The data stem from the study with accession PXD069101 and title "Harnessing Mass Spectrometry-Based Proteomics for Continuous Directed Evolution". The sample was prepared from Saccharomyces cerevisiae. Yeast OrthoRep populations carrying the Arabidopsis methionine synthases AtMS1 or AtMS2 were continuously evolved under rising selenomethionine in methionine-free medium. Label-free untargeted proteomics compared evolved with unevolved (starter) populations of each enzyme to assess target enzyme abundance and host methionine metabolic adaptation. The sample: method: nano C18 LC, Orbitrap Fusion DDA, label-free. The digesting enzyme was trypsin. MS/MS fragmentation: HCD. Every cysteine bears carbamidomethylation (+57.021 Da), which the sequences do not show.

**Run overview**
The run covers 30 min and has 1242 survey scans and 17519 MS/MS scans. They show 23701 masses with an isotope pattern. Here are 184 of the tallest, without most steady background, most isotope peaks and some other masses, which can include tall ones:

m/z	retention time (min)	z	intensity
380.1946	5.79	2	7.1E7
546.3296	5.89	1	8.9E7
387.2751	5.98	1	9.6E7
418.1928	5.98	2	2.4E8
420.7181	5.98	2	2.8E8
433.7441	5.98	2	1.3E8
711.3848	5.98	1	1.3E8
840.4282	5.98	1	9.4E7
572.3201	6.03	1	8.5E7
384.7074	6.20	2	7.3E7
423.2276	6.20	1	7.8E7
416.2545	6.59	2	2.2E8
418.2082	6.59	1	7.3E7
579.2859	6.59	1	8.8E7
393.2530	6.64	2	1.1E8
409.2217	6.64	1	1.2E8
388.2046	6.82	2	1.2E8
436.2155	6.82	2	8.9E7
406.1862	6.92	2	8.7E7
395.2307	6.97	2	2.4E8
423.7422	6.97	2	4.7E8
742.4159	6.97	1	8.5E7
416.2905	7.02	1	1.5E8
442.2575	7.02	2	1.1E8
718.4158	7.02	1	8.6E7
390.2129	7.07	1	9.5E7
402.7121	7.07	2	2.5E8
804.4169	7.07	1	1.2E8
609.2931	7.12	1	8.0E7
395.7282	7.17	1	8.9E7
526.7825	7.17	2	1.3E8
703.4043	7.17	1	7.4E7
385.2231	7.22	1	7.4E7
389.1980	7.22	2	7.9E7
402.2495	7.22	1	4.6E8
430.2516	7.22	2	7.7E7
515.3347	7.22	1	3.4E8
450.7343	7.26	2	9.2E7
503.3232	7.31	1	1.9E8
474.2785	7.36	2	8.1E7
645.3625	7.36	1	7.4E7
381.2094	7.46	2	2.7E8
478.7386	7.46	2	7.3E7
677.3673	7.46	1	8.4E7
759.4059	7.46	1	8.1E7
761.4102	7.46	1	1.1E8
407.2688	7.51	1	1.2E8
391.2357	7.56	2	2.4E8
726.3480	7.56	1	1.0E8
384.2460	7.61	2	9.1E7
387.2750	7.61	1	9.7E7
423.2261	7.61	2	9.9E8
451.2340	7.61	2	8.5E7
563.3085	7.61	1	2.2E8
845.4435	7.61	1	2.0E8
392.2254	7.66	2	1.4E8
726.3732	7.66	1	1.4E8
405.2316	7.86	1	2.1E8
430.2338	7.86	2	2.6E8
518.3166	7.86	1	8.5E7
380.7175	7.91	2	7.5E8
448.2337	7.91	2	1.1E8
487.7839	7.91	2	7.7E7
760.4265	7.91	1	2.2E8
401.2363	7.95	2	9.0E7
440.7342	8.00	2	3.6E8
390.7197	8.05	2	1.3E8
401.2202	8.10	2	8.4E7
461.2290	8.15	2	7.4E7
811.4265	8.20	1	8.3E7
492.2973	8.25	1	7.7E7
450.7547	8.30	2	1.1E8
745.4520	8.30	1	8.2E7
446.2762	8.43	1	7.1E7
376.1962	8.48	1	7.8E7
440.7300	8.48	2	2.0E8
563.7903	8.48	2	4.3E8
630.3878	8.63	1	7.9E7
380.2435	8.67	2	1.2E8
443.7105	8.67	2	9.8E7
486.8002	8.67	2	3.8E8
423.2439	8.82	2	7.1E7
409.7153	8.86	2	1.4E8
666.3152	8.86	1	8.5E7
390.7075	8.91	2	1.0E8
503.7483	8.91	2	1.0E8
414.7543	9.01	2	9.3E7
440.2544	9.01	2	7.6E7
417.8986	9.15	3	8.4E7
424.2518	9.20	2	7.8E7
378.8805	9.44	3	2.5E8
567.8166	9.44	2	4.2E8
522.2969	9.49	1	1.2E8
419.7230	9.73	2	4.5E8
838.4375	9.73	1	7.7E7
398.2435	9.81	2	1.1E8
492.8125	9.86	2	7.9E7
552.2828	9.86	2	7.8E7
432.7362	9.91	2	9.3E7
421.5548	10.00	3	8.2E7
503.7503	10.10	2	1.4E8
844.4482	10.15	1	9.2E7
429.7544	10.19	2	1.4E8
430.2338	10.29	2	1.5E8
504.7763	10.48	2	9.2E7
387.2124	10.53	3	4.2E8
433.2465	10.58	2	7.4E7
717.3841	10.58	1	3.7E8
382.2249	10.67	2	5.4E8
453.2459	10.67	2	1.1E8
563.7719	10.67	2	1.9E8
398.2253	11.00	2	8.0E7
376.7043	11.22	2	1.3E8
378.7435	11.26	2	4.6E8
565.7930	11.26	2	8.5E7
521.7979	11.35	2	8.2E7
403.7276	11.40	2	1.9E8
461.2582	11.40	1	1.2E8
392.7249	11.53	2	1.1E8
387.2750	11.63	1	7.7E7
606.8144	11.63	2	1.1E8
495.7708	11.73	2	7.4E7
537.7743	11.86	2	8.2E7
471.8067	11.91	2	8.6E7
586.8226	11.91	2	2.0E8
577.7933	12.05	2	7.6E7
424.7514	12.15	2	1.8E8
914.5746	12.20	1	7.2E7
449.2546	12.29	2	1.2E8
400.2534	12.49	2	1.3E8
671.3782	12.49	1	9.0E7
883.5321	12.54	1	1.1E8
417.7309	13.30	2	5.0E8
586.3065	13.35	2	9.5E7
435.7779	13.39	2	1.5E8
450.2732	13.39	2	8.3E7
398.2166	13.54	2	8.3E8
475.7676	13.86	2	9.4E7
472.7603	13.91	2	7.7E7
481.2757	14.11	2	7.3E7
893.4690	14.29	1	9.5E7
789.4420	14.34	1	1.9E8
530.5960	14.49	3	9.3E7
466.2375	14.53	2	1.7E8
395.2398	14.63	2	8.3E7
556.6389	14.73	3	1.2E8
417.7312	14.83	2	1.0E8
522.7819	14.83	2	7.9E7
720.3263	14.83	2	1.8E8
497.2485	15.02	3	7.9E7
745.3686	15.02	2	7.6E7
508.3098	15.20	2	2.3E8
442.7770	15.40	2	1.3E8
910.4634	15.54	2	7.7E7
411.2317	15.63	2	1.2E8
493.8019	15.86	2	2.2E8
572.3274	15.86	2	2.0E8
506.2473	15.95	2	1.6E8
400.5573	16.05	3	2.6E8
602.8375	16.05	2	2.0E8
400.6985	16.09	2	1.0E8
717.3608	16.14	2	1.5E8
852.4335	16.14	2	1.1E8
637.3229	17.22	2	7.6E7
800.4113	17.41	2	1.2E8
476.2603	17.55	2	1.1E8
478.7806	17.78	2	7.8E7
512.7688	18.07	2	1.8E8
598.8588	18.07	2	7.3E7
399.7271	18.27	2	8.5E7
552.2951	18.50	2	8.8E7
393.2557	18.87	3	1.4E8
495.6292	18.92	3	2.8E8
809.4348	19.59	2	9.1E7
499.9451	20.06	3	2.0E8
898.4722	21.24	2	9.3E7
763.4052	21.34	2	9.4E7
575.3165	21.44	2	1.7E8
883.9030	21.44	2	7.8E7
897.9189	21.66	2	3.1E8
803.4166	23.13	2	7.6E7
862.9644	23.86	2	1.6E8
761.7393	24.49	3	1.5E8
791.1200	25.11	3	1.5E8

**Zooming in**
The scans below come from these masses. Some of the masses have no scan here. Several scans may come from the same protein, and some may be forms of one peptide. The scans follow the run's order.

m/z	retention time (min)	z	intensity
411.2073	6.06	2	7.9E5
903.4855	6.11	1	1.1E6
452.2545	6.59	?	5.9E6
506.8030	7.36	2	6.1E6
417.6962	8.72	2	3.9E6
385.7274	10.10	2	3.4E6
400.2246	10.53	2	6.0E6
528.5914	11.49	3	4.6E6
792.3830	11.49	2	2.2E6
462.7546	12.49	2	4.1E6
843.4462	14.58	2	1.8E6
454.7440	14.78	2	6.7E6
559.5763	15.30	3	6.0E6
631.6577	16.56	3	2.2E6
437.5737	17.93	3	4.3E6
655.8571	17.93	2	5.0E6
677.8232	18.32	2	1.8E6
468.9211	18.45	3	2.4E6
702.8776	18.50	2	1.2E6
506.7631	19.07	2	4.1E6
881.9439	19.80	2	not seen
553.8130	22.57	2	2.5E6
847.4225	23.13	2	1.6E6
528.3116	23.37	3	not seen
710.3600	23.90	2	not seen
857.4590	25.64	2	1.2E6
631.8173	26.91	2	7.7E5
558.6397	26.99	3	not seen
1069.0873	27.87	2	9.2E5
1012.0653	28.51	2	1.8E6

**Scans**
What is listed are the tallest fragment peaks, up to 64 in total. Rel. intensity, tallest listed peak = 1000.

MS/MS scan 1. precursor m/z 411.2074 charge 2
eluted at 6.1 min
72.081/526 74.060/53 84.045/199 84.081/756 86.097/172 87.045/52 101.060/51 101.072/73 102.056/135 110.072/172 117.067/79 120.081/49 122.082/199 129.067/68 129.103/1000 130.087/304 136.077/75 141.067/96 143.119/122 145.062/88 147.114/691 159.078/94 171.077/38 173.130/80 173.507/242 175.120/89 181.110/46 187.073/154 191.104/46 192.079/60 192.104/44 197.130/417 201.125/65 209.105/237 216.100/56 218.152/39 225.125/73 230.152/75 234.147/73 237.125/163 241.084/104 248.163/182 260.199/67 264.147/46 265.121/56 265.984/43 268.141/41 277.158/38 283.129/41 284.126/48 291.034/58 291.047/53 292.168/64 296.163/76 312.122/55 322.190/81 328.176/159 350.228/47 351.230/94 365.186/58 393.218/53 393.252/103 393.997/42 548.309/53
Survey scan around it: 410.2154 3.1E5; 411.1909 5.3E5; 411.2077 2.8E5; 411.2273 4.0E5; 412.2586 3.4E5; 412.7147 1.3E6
Proposed sequence: SGESQVSK
Certainty: good, 95%
Assigned peaks:
y_1-H2O	129.103
imm K-NH3	84.081
y_1	147.114
imm V	72.081
y_1-NH3	130.087
imm E-H2O	84.045
imm E	102.056
b_2	145.062
a_2	117.067
y_2	234.147
imm Q	101.072
y_5	548.309

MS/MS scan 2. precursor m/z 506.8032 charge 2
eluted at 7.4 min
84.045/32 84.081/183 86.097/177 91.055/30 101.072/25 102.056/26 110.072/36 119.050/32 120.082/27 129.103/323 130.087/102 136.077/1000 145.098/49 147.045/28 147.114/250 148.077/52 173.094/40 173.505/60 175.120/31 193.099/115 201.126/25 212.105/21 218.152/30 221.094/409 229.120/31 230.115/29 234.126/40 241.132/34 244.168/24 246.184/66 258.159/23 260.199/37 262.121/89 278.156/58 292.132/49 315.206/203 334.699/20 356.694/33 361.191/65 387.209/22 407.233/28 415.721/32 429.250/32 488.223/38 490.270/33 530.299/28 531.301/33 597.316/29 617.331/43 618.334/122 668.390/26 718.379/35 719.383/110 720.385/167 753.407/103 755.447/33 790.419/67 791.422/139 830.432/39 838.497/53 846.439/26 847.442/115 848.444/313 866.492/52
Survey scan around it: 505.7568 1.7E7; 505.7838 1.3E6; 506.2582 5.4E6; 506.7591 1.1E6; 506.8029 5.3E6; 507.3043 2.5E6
Proposed sequence: TRPQNVGIK
Certainty: good, 90%
Assigned peaks:
y_1-H2O	129.103
y_1	147.114
imm K-NH3	84.081
imm L/I	86.097
b_7	753.407
y_1-NH3	130.087
a_8	838.497
b_8	866.492
y_2	260.199
b_2-NH3	241.132
y_7	755.447
imm Q-NH3	84.045
b_5	597.316
imm Q	101.072
b_2	258.159

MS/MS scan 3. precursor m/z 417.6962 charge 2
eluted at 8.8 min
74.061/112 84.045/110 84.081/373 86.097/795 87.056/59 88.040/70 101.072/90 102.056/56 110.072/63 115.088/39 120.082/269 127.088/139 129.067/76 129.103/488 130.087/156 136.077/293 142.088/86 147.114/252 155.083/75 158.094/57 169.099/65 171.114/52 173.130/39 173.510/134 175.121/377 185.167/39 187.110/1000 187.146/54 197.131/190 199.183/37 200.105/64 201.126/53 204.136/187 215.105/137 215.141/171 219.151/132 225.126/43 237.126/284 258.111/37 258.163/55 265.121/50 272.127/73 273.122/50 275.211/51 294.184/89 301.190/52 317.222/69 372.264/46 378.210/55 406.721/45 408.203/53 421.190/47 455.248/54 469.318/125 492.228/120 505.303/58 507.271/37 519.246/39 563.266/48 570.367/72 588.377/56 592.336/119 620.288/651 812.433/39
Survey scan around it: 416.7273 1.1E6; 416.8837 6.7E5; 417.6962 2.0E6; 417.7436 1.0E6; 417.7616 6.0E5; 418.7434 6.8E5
Proposed sequence: DVGAAMDR
Certainty: firm, 99%
Assigned peaks:
a_2	187.110
y_6	620.288
y_1	175.121
b_2	215.105
y_4	492.228
b_3	272.127
a_1	88.040
internal-GAA	200.105
y_1-NH3	158.094
y_2-NH3	273.122
y_5	563.266
y_3	421.190

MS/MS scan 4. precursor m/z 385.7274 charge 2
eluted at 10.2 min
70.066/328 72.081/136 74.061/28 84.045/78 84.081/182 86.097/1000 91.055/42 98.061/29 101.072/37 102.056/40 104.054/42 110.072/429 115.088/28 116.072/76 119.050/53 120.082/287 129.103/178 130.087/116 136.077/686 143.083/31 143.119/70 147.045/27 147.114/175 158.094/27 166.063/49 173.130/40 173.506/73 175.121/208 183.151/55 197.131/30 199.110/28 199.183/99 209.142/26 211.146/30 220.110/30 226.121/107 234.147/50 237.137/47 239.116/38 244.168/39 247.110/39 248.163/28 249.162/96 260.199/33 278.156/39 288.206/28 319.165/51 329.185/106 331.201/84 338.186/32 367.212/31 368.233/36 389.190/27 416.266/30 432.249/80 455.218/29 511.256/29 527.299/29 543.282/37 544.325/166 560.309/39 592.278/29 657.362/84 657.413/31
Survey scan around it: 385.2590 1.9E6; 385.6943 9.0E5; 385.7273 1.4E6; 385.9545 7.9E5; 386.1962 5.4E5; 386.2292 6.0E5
Proposed sequence: IPQIGDK
Certainty: firm, 99%
Assigned peaks:
imm L/I	86.097
imm P	70.066
imm K-NH3	84.081
y_1-H2O	129.103
y_1	147.114
y_1-NH3	130.087
y_6++	329.185
y_6	657.362
y_4	432.249
imm Q-NH3	84.045
a_2	183.151
y_3	319.165
y_5	560.309
y_5-NH3	543.282
imm Q	101.072
b_2	211.146
internal-PQIGD	511.256

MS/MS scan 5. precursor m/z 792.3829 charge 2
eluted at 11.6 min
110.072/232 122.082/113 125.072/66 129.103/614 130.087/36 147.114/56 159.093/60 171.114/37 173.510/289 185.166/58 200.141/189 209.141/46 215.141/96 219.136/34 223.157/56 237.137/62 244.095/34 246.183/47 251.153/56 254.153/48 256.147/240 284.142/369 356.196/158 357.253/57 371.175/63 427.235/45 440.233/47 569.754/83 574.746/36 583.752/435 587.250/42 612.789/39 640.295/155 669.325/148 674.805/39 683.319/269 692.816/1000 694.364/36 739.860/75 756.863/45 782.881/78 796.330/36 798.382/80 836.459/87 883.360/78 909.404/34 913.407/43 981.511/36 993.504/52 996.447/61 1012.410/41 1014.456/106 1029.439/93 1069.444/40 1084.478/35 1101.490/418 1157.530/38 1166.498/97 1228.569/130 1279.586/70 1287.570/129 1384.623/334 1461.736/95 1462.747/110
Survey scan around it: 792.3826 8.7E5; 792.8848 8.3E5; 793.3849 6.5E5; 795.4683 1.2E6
Proposed sequence: AKPWSTDENQAHIS
Certainty: firm, 99%
Assigned peaks:
y_12++	692.816
y_10	1101.490
internal-PW	284.142
y_12	1384.623
b_12++	683.319
internal-PW-CO	256.147
imm H	110.072
b_2	200.141
y_3	356.196
b_11	1228.569
y_11	1287.570
y_9	1014.456
y_7	798.382
b_13++	739.860
internal-PWS	371.175
y_9-H2O	996.447
imm W	159.093
internal-HI	251.153
internal-HI-CO	223.157
y_13++	756.863
y_4	427.235
y_8	913.407
internal-PWSTD	587.250
b_12-NH3++	674.805
b_10	1157.530
internal-EN	244.095
y_2	219.136

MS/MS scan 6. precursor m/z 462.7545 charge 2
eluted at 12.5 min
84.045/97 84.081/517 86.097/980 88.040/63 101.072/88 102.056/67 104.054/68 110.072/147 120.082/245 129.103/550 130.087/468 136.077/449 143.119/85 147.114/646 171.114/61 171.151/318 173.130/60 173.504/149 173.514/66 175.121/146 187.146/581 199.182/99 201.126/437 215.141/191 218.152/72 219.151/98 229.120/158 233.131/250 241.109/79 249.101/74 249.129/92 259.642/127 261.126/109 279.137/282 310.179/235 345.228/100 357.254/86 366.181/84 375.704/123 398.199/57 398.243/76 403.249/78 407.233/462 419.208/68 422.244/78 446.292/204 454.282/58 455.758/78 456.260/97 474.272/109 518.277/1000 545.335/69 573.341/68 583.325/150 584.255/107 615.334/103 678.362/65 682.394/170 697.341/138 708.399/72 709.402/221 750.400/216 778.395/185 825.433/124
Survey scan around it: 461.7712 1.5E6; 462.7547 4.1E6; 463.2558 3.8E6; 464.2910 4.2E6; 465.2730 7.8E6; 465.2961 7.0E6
Proposed sequence: VFRDPYK
Certainty: firm, 99%
Assigned peaks:
b_4	518.277
y_1	147.114
y_1-H2O	129.103
imm K-NH3	84.081
y_1-NH3	130.087
y_3	407.233
imm Y	136.077
imm F	120.082
y_2	310.179
a_6	750.400
b_6	778.395
b_4++	259.642
y_6	825.433
b_5	615.334
a_2	219.151
b_3	403.249
internal-FRD	419.208
y_5	678.362
imm D	88.040

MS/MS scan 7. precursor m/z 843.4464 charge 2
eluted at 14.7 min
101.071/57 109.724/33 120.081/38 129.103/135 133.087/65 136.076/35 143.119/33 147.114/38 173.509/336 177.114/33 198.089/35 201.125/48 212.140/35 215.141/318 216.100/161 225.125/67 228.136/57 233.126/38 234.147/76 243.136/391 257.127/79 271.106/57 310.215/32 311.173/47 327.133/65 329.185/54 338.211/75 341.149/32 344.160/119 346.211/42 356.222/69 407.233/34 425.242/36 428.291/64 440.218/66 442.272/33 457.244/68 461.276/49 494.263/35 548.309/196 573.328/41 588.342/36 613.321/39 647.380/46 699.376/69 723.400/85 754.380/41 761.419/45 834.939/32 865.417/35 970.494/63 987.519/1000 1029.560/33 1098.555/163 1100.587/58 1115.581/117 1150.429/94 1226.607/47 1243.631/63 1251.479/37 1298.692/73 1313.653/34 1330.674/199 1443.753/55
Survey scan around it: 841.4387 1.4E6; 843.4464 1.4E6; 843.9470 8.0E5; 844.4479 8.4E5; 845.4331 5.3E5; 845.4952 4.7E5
Proposed sequence: EIISQQPENVSNLSK
Certainty: firm, 99%
Assigned peaks:
y_9	987.519
b_2	243.136
a_2	215.141
y_12	1330.674
y_5	548.309
y_10-NH3	1098.555
internal-SQ	216.100
y_1-H2O	129.103
internal-SQQ	344.160
y_10	1115.581
internal-QQ	257.127
y_2	234.147
b_3-H2O	338.211
b_3	356.222
b_6	699.376
internal-ISQQ	457.244
b_2-H2O	225.125
internal-PENV	440.218
y_11	1243.631
y_9-NH3	970.494
internal-NL	228.136
imm Q	101.071
y_13	1443.753
internal-ISQ	329.185
y_4	461.276
internal-IS	201.125
y_11-NH3	1226.607
internal-ISQ-H2O	311.173
y_6	647.380
y_7	761.419
y_11-H2O++	613.321
y_1	147.114
b_4-H2O	425.242
internal-SQ-H2O	198.089
y_9++	494.263
y_12-NH3	1313.653
internal-IISQ	442.272
internal-PEN	341.149
parent-NH3++	834.939

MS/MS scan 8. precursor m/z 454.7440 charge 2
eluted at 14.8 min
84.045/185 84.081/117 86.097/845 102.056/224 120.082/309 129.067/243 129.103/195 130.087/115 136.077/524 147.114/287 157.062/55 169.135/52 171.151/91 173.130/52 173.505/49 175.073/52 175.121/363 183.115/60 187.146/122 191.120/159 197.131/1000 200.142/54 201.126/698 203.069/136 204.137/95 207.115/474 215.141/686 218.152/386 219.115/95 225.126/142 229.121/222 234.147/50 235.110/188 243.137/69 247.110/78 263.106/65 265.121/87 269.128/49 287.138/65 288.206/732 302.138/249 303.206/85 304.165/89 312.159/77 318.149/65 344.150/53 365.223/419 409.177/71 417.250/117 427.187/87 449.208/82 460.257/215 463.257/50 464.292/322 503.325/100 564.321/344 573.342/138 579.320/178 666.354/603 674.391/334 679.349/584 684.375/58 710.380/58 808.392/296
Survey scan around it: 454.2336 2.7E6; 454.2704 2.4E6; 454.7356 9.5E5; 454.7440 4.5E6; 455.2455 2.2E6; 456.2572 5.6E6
Proposed sequence: EISDVFAK
Certainty: firm, 99%
Assigned peaks:
imm L/I	86.097
y_2-NH3	201.126
a_2	215.141
y_6	666.354
y_3	365.223
y_2	218.152
y_4	464.292
imm F	120.082
y_1	147.114
internal-SDV	302.138
a_1	102.056
y_1-H2O	129.103
imm E-H2O	84.045
y_5	579.320
b_2-H2O	225.126
imm K-NH3	84.081
y_1-NH3	130.087
b_4-H2O	427.187
internal-SDVF	449.208
b_3-H2O	312.159
b_2	243.137
y_2-H2O	200.142

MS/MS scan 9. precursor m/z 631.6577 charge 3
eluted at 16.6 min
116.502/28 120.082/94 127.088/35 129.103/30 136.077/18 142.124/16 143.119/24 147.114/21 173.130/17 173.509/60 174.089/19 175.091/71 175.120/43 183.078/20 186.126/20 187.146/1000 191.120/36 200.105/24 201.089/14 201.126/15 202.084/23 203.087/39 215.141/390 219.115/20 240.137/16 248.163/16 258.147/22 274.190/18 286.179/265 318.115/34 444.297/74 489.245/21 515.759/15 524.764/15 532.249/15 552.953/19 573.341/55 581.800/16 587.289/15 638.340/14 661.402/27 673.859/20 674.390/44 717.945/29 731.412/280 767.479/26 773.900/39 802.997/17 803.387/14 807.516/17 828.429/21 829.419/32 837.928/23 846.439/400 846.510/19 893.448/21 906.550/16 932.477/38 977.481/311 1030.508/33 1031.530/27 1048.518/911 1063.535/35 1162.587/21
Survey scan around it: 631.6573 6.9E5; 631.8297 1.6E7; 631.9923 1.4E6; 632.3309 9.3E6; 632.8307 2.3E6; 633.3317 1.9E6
Proposed sequence: FAQAEALMVGKDEEQVK
Certainty: good, 90%
Assigned peaks:
imm F	120.082
y_14++	773.900
y_8	932.477
a_2	191.120
y_15-NH3++	829.419
y_1-H2O	129.103
y_15++	837.928
y_1	147.114
y_10	1162.587
b_2	219.115
y_12++	673.859
y_10++	581.800
y_11++	638.340

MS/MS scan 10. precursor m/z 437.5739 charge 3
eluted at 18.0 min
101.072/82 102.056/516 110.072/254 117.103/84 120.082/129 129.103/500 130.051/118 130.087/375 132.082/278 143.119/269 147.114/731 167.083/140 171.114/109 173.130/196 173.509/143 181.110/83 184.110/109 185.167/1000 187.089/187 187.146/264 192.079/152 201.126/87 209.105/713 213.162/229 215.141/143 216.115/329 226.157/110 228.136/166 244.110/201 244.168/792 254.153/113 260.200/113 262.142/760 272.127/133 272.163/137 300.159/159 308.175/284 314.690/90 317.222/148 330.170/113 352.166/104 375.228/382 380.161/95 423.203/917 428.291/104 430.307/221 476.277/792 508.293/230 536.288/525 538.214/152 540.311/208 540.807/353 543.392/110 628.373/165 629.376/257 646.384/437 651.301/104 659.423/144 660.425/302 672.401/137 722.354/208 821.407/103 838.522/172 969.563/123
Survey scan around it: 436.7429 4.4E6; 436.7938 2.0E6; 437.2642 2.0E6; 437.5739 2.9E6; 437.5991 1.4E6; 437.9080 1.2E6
Proposed sequence: AHVDLEGLTLDK
Certainty: firm, 99%
Assigned peaks:
b_4	423.203
y_4	476.277
y_2	262.142
y_1	147.114
b_2	209.105
b_5	536.288
imm E	102.056
y_1-H2O	129.103
y_6	646.384
y_3	375.228
y_1-NH3	130.087
b_3	308.175
imm H	110.072
a_5	508.293
b_7	722.354
y_6-H2O	628.373
internal-LEG	300.159
internal-GLT	272.163
internal-GLT-H2O	254.153
internal-TLD	330.170
internal-HVD	352.166
y_6-H2O++	314.690
a_2	181.110
Probable second peptide in the scan: IVQMGTHILGIK [z=3] - b_2 213.162, y_2 260.200, y_3 317.222, y_4 430.307, y_5 543.392, y_8 838.522, y_9 969.563

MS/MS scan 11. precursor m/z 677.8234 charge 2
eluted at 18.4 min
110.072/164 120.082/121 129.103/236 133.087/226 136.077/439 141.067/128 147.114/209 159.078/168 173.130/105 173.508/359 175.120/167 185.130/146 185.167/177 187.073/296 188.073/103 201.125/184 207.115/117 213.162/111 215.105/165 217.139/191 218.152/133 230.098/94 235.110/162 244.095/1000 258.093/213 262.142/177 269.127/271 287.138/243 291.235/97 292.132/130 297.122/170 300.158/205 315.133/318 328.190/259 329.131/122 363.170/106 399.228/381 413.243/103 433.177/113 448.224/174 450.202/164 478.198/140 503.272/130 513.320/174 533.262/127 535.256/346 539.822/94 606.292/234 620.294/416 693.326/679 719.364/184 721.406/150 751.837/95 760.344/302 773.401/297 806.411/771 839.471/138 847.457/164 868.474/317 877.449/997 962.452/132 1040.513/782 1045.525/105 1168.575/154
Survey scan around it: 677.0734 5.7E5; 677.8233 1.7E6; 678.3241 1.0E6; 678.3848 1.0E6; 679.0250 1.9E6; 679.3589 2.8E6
Proposed sequence: ADGAYALSASWDK
Certainty: firm, 99%
Assigned peaks:
b_3	244.095
y_8	877.449
y_9	1040.513
y_7	806.411
y_6	693.326
imm Y	136.077
y_4	535.256
b_4	315.133
b_2	187.073
a_4	287.138
y_1-H2O	129.103
y_5	606.292
y_1	147.114
internal-LS	201.125
y_2	262.142
y_3	448.224
b_4-H2O	297.122
a_2	159.078
a_5	450.202
internal-AY	235.110
y_11	1168.575
internal-AL	185.130
b_5	478.198
internal-GAY	292.132
internal-AY-CO	207.115
internal-GAYA	363.170
internal-LS-CO	173.130

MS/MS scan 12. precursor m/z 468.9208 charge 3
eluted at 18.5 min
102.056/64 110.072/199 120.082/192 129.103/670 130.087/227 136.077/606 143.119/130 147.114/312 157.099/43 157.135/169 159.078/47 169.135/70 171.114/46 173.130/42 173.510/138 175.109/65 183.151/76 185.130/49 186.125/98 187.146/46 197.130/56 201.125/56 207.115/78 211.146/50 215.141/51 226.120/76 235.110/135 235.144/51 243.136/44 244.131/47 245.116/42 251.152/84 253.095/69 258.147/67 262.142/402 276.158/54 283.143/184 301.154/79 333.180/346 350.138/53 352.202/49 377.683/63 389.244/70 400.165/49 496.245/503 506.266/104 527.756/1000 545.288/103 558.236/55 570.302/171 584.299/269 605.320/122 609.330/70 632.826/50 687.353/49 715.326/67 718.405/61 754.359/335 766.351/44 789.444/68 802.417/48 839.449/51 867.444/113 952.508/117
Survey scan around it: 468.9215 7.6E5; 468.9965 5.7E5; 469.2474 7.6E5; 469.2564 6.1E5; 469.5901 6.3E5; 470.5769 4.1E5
Proposed sequence: TTLHYALSELEK
Certainty: firm, 99%
Assigned peaks:
y_1-H2O	129.103
imm Y	136.077
y_1	147.114
y_1-NH3	130.087
imm H	110.072
y_5	605.320
y_8	952.508
y_9++	545.288
y_3	389.244
y_7	789.444
y_2-H2O	258.147
a_2	175.109
imm E	102.056
y_6	718.405
y_2	276.158
internal-TLH	352.202
b_6	687.353
Probable second peptide in the scan: DGKPVSAFHDIPLYADK [z=4] - y_2 262.142, b_3 301.154, y_3 333.180, y_4 496.245, y_5 609.330, b_8 802.417

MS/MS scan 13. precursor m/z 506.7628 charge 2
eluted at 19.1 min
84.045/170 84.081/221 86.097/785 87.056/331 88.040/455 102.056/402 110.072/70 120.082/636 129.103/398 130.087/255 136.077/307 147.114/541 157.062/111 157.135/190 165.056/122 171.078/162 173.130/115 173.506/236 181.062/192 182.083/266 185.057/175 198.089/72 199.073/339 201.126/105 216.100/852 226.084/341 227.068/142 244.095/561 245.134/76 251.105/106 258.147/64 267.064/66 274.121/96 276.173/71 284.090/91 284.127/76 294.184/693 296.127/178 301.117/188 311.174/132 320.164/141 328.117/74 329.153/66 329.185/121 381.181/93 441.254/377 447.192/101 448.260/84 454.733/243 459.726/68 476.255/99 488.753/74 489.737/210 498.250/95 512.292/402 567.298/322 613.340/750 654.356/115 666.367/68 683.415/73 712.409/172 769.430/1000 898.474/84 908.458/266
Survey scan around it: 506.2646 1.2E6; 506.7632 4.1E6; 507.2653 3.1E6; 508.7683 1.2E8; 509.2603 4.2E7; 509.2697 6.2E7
Proposed sequence: NEGVTAFFK
Certainty: firm, 99%
Assigned peaks:
y_7	769.430
a_2	216.100
y_5	613.340
y_2	294.184
imm F	120.082
b_2	244.095
y_1	147.114
imm E	102.056
y_4	512.292
y_1-H2O	129.103
y_3	441.254
b_2-H2O	226.084
a_1	87.056
y_1-NH3	130.087
imm K-NH3	84.081
b_3	301.117
y_6	712.409
imm E-H2O	84.045
b_2-NH3	227.068
internal-TAF	320.164
internal-GVTA	329.185
internal-VT-CO	173.130
internal-VT	201.126
parent-NH3++	498.250
b_3-NH3	284.090
y_8	898.474
y_2-H2O	276.173
internal-GVT	258.147

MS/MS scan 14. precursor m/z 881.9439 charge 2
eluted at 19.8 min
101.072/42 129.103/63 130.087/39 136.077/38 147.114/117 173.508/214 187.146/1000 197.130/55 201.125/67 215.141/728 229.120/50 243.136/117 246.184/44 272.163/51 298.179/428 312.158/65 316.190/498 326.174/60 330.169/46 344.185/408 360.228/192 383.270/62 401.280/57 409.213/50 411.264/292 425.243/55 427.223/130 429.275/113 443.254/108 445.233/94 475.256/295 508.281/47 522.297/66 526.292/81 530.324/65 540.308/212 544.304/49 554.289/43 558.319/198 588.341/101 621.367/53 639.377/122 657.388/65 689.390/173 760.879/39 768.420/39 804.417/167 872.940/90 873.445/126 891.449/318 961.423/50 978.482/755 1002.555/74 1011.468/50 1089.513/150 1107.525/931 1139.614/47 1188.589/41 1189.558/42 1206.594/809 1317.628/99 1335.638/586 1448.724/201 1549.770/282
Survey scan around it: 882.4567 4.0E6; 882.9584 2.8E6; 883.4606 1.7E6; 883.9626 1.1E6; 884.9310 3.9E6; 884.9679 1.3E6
Proposed sequence: EISYMHSEGVLAGELK
Certainty: good, 90%
Assigned peaks:
a_2	215.141
parent-H2O++ 13C	873.445
b_2	243.136
y_1	147.114
b_12	1317.628
parent-H2O++	872.940
y_10	1002.555
b_3-H2O	312.158
y_1-H2O	129.103
y_11	1139.614
b_3	330.169
y_1-NH3	130.087
y_14++	760.879
imm Y	136.077

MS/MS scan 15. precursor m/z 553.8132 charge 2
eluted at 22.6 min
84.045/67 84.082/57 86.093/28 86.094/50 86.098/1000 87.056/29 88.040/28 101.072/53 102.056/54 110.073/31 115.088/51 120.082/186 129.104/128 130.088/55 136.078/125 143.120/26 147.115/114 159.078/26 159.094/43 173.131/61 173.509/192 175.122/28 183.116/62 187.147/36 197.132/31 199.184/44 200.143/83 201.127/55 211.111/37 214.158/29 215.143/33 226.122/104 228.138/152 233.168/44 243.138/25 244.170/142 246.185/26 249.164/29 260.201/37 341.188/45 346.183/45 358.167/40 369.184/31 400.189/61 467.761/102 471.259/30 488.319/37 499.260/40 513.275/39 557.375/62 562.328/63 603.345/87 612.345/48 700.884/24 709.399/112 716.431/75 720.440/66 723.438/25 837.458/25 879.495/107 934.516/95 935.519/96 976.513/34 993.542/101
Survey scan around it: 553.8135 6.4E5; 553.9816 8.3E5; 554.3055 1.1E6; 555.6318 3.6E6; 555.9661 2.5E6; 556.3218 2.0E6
Proposed sequence: INYLDELVK
Certainty: firm, 99%
Assigned peaks:
imm L/I	86.098
b_2	228.138
y_1-H2O	129.104
imm Y	136.078
y_1	147.115
y_7	879.495
y_8	993.542
y_5	603.345
a_2	200.143
y_6	716.431
imm E-H2O	84.045
imm K-NH3	84.082
y_1-NH3	130.088
imm E	102.056
internal-LDE	358.167
y_4	488.319
b_2-NH3	211.111
y_8-NH3	976.513
internal-EL-CO	215.143
imm N	87.056
imm D	88.040
y_2	246.185
internal-EL	243.138

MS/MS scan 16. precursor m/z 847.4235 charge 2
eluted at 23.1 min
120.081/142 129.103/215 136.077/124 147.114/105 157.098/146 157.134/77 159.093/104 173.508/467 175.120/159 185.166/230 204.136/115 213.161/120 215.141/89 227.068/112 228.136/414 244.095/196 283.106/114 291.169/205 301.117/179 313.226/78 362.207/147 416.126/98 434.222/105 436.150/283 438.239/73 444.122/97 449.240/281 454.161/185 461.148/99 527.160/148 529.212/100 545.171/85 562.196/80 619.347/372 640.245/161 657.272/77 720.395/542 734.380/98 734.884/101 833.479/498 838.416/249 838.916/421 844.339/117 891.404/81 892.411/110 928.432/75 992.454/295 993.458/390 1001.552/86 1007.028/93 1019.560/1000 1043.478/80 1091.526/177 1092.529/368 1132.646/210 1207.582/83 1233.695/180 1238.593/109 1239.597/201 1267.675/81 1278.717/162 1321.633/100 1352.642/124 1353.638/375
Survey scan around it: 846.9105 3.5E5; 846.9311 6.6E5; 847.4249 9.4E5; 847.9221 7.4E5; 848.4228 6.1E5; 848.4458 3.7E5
Proposed sequence: QDGCTIWLTGLSASGK
Certainty: firm, 99%
Assigned peaks:
y_10	1019.560
y_8	720.395
y_9	833.479
parent-NH3++	838.916
y_7	619.347
y_5	449.240
parent-H2O++	838.416
y_1-H2O	129.103
y_11	1132.646
y_3	291.169
b_2	244.095
y_12	1233.695
b_3	301.117
y_4	362.207
b_7-NH3	844.339
y_2	204.136
b_3-H2O	283.106
b_2-NH3	227.068
y_1	147.114
imm W	159.093
b_4	461.148
b_4-NH3	444.122
internal-TI	215.141
y_10-H2O	1001.552
b_5-NH3	545.171
b_5	562.196
b_6-H2O	657.272

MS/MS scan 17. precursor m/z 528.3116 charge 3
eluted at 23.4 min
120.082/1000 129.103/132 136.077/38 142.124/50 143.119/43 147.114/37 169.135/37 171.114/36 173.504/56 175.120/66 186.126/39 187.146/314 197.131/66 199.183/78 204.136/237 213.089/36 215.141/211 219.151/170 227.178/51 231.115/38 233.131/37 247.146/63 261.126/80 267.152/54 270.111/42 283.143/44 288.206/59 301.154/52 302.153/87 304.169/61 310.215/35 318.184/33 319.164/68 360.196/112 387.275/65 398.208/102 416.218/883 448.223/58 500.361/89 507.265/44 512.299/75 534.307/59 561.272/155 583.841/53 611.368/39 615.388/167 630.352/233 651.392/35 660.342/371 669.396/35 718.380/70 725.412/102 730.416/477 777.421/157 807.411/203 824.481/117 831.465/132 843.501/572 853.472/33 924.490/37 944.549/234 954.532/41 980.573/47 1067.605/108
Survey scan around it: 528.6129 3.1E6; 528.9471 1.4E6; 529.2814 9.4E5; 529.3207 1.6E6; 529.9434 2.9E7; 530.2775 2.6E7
Proposed sequence: VFGLVSGVVNVSHLR
Certainty: firm, 99%
Assigned peaks:
imm F	120.082
a_2	219.151
y_7	824.481
y_10	1067.605
y_6	725.412
y_4	512.299
y_1	175.120
b_2	247.146
b_3	304.169
y_2	288.206
y_10++	534.307
y_11++	583.841
internal-NVS	301.154
y_9	980.573
internal-NVS-H2O	283.143
y_5	611.368
internal-FGL	318.184

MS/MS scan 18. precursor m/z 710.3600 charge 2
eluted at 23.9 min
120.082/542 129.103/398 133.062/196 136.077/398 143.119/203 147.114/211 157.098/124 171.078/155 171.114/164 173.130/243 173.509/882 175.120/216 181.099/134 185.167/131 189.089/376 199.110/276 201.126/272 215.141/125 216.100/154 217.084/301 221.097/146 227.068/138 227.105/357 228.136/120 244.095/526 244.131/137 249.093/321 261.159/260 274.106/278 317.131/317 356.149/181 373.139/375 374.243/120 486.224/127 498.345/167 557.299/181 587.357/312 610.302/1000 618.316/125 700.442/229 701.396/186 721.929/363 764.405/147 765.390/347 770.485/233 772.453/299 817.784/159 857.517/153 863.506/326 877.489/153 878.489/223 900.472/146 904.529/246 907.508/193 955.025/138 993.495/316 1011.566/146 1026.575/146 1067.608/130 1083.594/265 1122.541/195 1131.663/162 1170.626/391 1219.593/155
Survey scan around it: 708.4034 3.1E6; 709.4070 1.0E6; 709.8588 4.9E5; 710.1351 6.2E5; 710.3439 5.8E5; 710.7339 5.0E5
Proposed sequence: LSPEEVFEQVDK
Certainty: firm, 99%
Assigned peaks:
y_10++	610.302
imm F	120.082
y_1-H2O	129.103
y_6	765.390
y_8	993.495
b_2	201.126
a_2	173.130
y_1	147.114
y_9	1122.541
internal-PEE	356.149
y_10	1219.593
y_2-H2O	244.131
y_5	618.316

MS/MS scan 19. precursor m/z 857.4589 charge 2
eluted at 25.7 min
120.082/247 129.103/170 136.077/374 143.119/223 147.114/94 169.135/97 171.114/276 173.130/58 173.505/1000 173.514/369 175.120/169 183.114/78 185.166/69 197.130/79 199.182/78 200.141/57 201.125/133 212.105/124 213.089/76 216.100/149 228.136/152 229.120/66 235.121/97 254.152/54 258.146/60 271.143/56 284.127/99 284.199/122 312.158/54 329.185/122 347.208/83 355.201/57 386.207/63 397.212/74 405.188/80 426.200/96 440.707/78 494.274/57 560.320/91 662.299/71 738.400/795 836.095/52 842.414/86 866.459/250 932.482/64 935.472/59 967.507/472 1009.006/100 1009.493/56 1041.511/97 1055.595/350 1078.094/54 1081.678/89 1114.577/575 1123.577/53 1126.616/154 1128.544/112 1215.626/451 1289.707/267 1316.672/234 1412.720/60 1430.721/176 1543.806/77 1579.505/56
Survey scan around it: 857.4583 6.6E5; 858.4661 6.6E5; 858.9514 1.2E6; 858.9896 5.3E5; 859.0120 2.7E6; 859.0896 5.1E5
Proposed sequence: AVLNTTFTQPFFTAR
Certainty: firm, 99%
Assigned peaks:
y_6	738.400
y_9	1114.577
y_8	967.507
y_10	1215.626
b_2	171.114
y_7	866.459
imm F	120.082
y_11	1316.672
a_2	143.119
y_12	1430.721
y_1	175.120
internal-LN	228.136
internal-NT	216.100
internal-LNT	329.185
b_3	284.199
y_3	347.208
y_13	1543.806
y_12-H2O	1412.720
internal-LN-CO	200.141
y_4	494.274

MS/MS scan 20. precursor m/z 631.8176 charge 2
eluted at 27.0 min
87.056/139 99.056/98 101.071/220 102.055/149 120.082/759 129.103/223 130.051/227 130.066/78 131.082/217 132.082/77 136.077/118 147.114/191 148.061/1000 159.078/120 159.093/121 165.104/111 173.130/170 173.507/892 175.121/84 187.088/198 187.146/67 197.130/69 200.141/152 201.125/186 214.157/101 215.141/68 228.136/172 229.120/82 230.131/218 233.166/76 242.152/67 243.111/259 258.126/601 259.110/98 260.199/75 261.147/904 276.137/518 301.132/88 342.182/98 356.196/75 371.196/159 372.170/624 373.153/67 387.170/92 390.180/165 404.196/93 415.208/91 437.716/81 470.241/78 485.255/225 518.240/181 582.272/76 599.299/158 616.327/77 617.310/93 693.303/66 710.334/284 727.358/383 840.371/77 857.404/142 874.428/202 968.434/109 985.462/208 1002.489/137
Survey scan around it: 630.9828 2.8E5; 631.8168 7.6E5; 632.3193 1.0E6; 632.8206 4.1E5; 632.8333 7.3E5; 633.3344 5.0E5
Proposed sequence: AWNLNQFQIE
Certainty: firm, 99%
Assigned peaks:
y_1	148.061
y_2	261.147
imm F	120.082
b_3	372.170
b_2	258.126
internal-QF	276.137
b_6	727.358
b_6-NH3	710.334
internal-NQ	243.111
y_1-H2O	130.051
b_4	485.255
imm Q	101.071
a_2	230.131
b_8-NH3	985.462
b_7	874.428
internal-NQFQ	518.240
internal-NL	228.136
internal-NQF	390.180
y_3-H2O	371.196
b_5	599.299
internal-NL-CO	200.141
imm E	102.055
b_7-NH3	857.404
imm N	87.056
b_8	1002.489
imm W	159.093
internal-QI-CO	214.157
internal-NLN	342.182
internal-QFQ	404.196
internal-WN	301.132
internal-NLNQ	470.241
b_5-NH3	582.272
internal-LNQ	356.196
internal-QI	242.152

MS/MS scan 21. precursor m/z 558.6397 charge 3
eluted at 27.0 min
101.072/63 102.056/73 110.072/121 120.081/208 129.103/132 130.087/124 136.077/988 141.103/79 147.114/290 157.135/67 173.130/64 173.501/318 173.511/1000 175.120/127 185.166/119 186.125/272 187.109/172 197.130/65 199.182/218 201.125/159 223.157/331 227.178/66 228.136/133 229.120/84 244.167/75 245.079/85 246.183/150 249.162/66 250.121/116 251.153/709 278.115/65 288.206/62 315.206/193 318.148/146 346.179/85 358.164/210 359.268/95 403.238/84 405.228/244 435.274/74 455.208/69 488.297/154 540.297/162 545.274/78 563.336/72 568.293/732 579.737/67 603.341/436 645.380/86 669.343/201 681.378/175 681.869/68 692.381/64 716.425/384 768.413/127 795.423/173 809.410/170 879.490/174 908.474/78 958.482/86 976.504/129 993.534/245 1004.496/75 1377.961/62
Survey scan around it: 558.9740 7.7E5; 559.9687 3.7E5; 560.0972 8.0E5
Relative to scan 15, this peptide measures about 567.29 Da heavier. The peaks in common include scan 15's y_1, y_2, y_5, y_6, y_7 and y_8. Shifted by that mass: scan 15's b_2 to 795.423 (b_7 here).
Proposed sequence: HIPGYINYLDELVK
Certainty: firm, 99%
Assigned peaks:
imm Y	136.077
b_5	568.293
b_2	251.153
y_5	603.341
y_6	716.425
a_2	223.157
y_1	147.114
y_8	993.534
b_4	405.228
internal-LDE	358.164
b_6	681.378
y_7	879.490
b_7	795.423
a_5	540.297
internal-LD-CO	201.125
y_2	246.183
internal-PGY	318.148
internal-IN	228.136
y_1-H2O	129.103
y_8-NH3	976.504
y_1-NH3	130.087
imm H	110.072
internal-NY-CO	250.121
y_3	359.268
b_8	958.482
internal-DE	245.079
internal-LD	229.120
internal-PGYIN	545.274
imm E	102.056
internal-NY	278.115

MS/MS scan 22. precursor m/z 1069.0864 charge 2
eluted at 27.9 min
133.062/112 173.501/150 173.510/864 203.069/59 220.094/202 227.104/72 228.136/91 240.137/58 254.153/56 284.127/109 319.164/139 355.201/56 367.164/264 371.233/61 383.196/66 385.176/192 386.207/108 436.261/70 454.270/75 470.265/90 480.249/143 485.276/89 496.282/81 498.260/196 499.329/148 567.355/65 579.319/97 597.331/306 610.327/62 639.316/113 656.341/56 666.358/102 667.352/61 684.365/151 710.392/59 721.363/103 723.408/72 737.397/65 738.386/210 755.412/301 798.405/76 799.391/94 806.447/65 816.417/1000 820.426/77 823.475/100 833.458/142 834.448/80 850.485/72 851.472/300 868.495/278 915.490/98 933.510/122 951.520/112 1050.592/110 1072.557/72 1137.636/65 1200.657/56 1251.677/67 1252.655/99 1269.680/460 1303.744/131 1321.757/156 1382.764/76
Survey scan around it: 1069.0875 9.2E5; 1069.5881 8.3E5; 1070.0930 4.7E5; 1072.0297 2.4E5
Proposed sequence: ASLNVGNVLPLGSVPEGTIVSN
Certainty: good, 90%
Assigned peaks:
y_8	816.417
y_13	1269.680
internal-PEGTIV	597.331
b_8	755.412
b_9-NH3	851.472
b_9	868.495
b_8-NH3	738.386
y_2	220.094
internal-PEGTI	498.260
internal-PEGT	385.176
b_14	1321.757
y_3	319.164
b_14-H2O	1303.744
b_7-NH3	639.316
y_1	133.062
internal-PEG	284.127
b_4	386.207
y_13-NH3	1252.655
y_9	915.490
y_8-NH3	799.391
internal-LN	228.136
b_5	485.276
y_14	1382.764
y_8-H2O	798.405
internal-PLGSV	454.270
b_9-H2O	850.485
internal-PE	227.104
y_13-H2O	1251.677
internal-VPEG	383.196
b_8-H2O	737.397
internal-GTIV	371.233
y_2-NH3	203.069
internal-PLGS	355.201
b_7	656.341
b_3-H2O	254.153

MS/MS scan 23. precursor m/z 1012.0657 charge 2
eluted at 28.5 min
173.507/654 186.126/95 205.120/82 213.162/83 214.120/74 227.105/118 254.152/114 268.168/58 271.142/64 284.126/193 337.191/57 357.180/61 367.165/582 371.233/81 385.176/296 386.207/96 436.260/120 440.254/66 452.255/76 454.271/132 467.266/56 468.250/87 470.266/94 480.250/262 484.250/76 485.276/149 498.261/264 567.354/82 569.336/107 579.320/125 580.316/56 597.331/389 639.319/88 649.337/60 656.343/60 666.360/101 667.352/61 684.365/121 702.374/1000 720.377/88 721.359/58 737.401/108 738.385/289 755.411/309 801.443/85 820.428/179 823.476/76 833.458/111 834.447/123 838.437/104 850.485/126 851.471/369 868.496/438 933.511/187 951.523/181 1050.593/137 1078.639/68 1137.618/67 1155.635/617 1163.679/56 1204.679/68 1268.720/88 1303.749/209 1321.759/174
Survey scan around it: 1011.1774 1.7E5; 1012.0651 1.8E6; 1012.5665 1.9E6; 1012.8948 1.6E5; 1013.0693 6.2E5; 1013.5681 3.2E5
Against scan 22, the neutral mass is about 114.04 Da lighter. Shared peaks include that scan's b_4, b_5, b_7, b_8, b_9 and b_14. Shifted by that mass: that scan's y_3 to 205.120 (y_2 here), y_8 to 702.374 (y_7 here), y_9 to 801.443 (y_8 here), y_13 to 1155.635 (y_12 here), y_14 to 1268.720 (y_13 here).
Proposed sequence: ASLNVGNVLPLGSVPEGTIVS
Certainty: good, 90%
Assigned peaks:
y_7	702.374
y_12	1155.635
b_9	868.496
internal-PEGTIV	597.331
b_9-NH3	851.471
b_8	755.411
internal-PEGT	385.176
b_8-NH3	738.385
internal-PEGTI	498.261
b_14-H2O	1303.749
internal-PEG	284.126
b_14	1321.759
b_5	485.276
internal-PLGSV	454.271
b_9-H2O	850.485
y_7-H2O	684.365
internal-PE	227.105
b_3-H2O	254.152
b_8-H2O	737.401
b_4	386.207
internal-NV-CO	186.126
b_7-NH3	639.319
y_13	1268.720
b_5-NH3	468.250
y_8	801.443
internal-VL	213.162
y_2	205.120
internal-GTIV	371.233
internal-NV	214.120
b_13-H2O	1204.679
b_11	1078.639
y_12-H2O	1137.618
internal-NVG	271.142
b_7	656.343
internal-PLG	268.168
b_5-H2O	467.266

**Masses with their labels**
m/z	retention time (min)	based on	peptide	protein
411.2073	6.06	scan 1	SGESQVSK	YDR341C (or a close relative)
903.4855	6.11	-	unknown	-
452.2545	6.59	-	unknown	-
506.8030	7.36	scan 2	TRPQNVGIK	ERG13
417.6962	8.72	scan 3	DVGAAMDR	YDR341C
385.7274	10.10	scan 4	IPQIGDK	RPB2
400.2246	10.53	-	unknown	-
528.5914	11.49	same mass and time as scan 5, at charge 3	AKPWSTDENQAHIS	ARG1
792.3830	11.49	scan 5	AKPWSTDENQAHIS	ARG1
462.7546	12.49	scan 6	VFRDPYK	RPL2B
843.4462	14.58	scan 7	EIISQQPENVSNLSK	UGP1
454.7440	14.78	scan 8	EISDVFAK	GND1
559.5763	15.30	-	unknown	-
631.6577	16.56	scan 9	FAQAEALMVGKDEEQVK	PGI1
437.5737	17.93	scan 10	AHVDLEGLTLDK	ARG1
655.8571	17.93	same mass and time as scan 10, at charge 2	AHVDLEGLTLDK	ARG1
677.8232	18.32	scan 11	ADGAYALSASWDK	ASC1
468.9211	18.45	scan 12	TTLHYALSELEK	HPT1
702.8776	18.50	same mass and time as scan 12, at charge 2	TTLHYALSELEK	HPT1
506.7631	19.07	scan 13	NEGVTAFFK	GGC1
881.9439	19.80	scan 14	EISYMHSEGVLAGELK	GFA1
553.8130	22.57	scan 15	INYLDELVK	AHP1
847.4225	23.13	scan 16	QDGCTIWLTGLSASGK	MET14
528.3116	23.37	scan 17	VFGLVSGVVNVSHLR	RRP5
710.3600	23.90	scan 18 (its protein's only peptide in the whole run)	LSPEEVFEQVDK	MAS1 (rests on one peptide)
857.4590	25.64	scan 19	AVLNTTFTQPFFTAR	POR1
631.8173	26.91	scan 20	AWNLNQFQIE	ASC1
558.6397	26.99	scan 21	HIPGYINYLDELVK	AHP1
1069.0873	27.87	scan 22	ASLNVGNVLPLGSVPEGTIVSN	RPL2B
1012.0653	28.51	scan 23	ASLNVGNVLPLGSVPEGTIVS	RPL2B

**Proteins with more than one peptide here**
- Scans 1 and 3: 2 peptides of Arginine--tRNA ligase, cytoplasmic (YDR341C, Q05506). These scans cover residues 292-299 and 351-358 of its 607 residues. 1 of the peptides could also come from a close relative.
- Scans 5 and 10: 2 peptides of Argininosuccinate synthase (ARG1, P22768). These scans cover residues 175-188 and 296-307 of its 420 residues.
- Scans 6, 22 and 23: 3 peptides of Large ribosomal subunit protein uL2B (RPL2B, P0CX46). These scans cover residues 62-68 and 94-115 of its 254 residues.
- Scans 11 and 20: 2 peptides of Small ribosomal subunit protein RACK1 (ASC1, P38011). These scans cover residues 75-87 and 180-189 of its 319 residues.
- Scans 15 and 21: 2 peptides of Peroxiredoxin AHP1 (AHP1, P38013). These scans cover residues 66-79 of its 176 residues.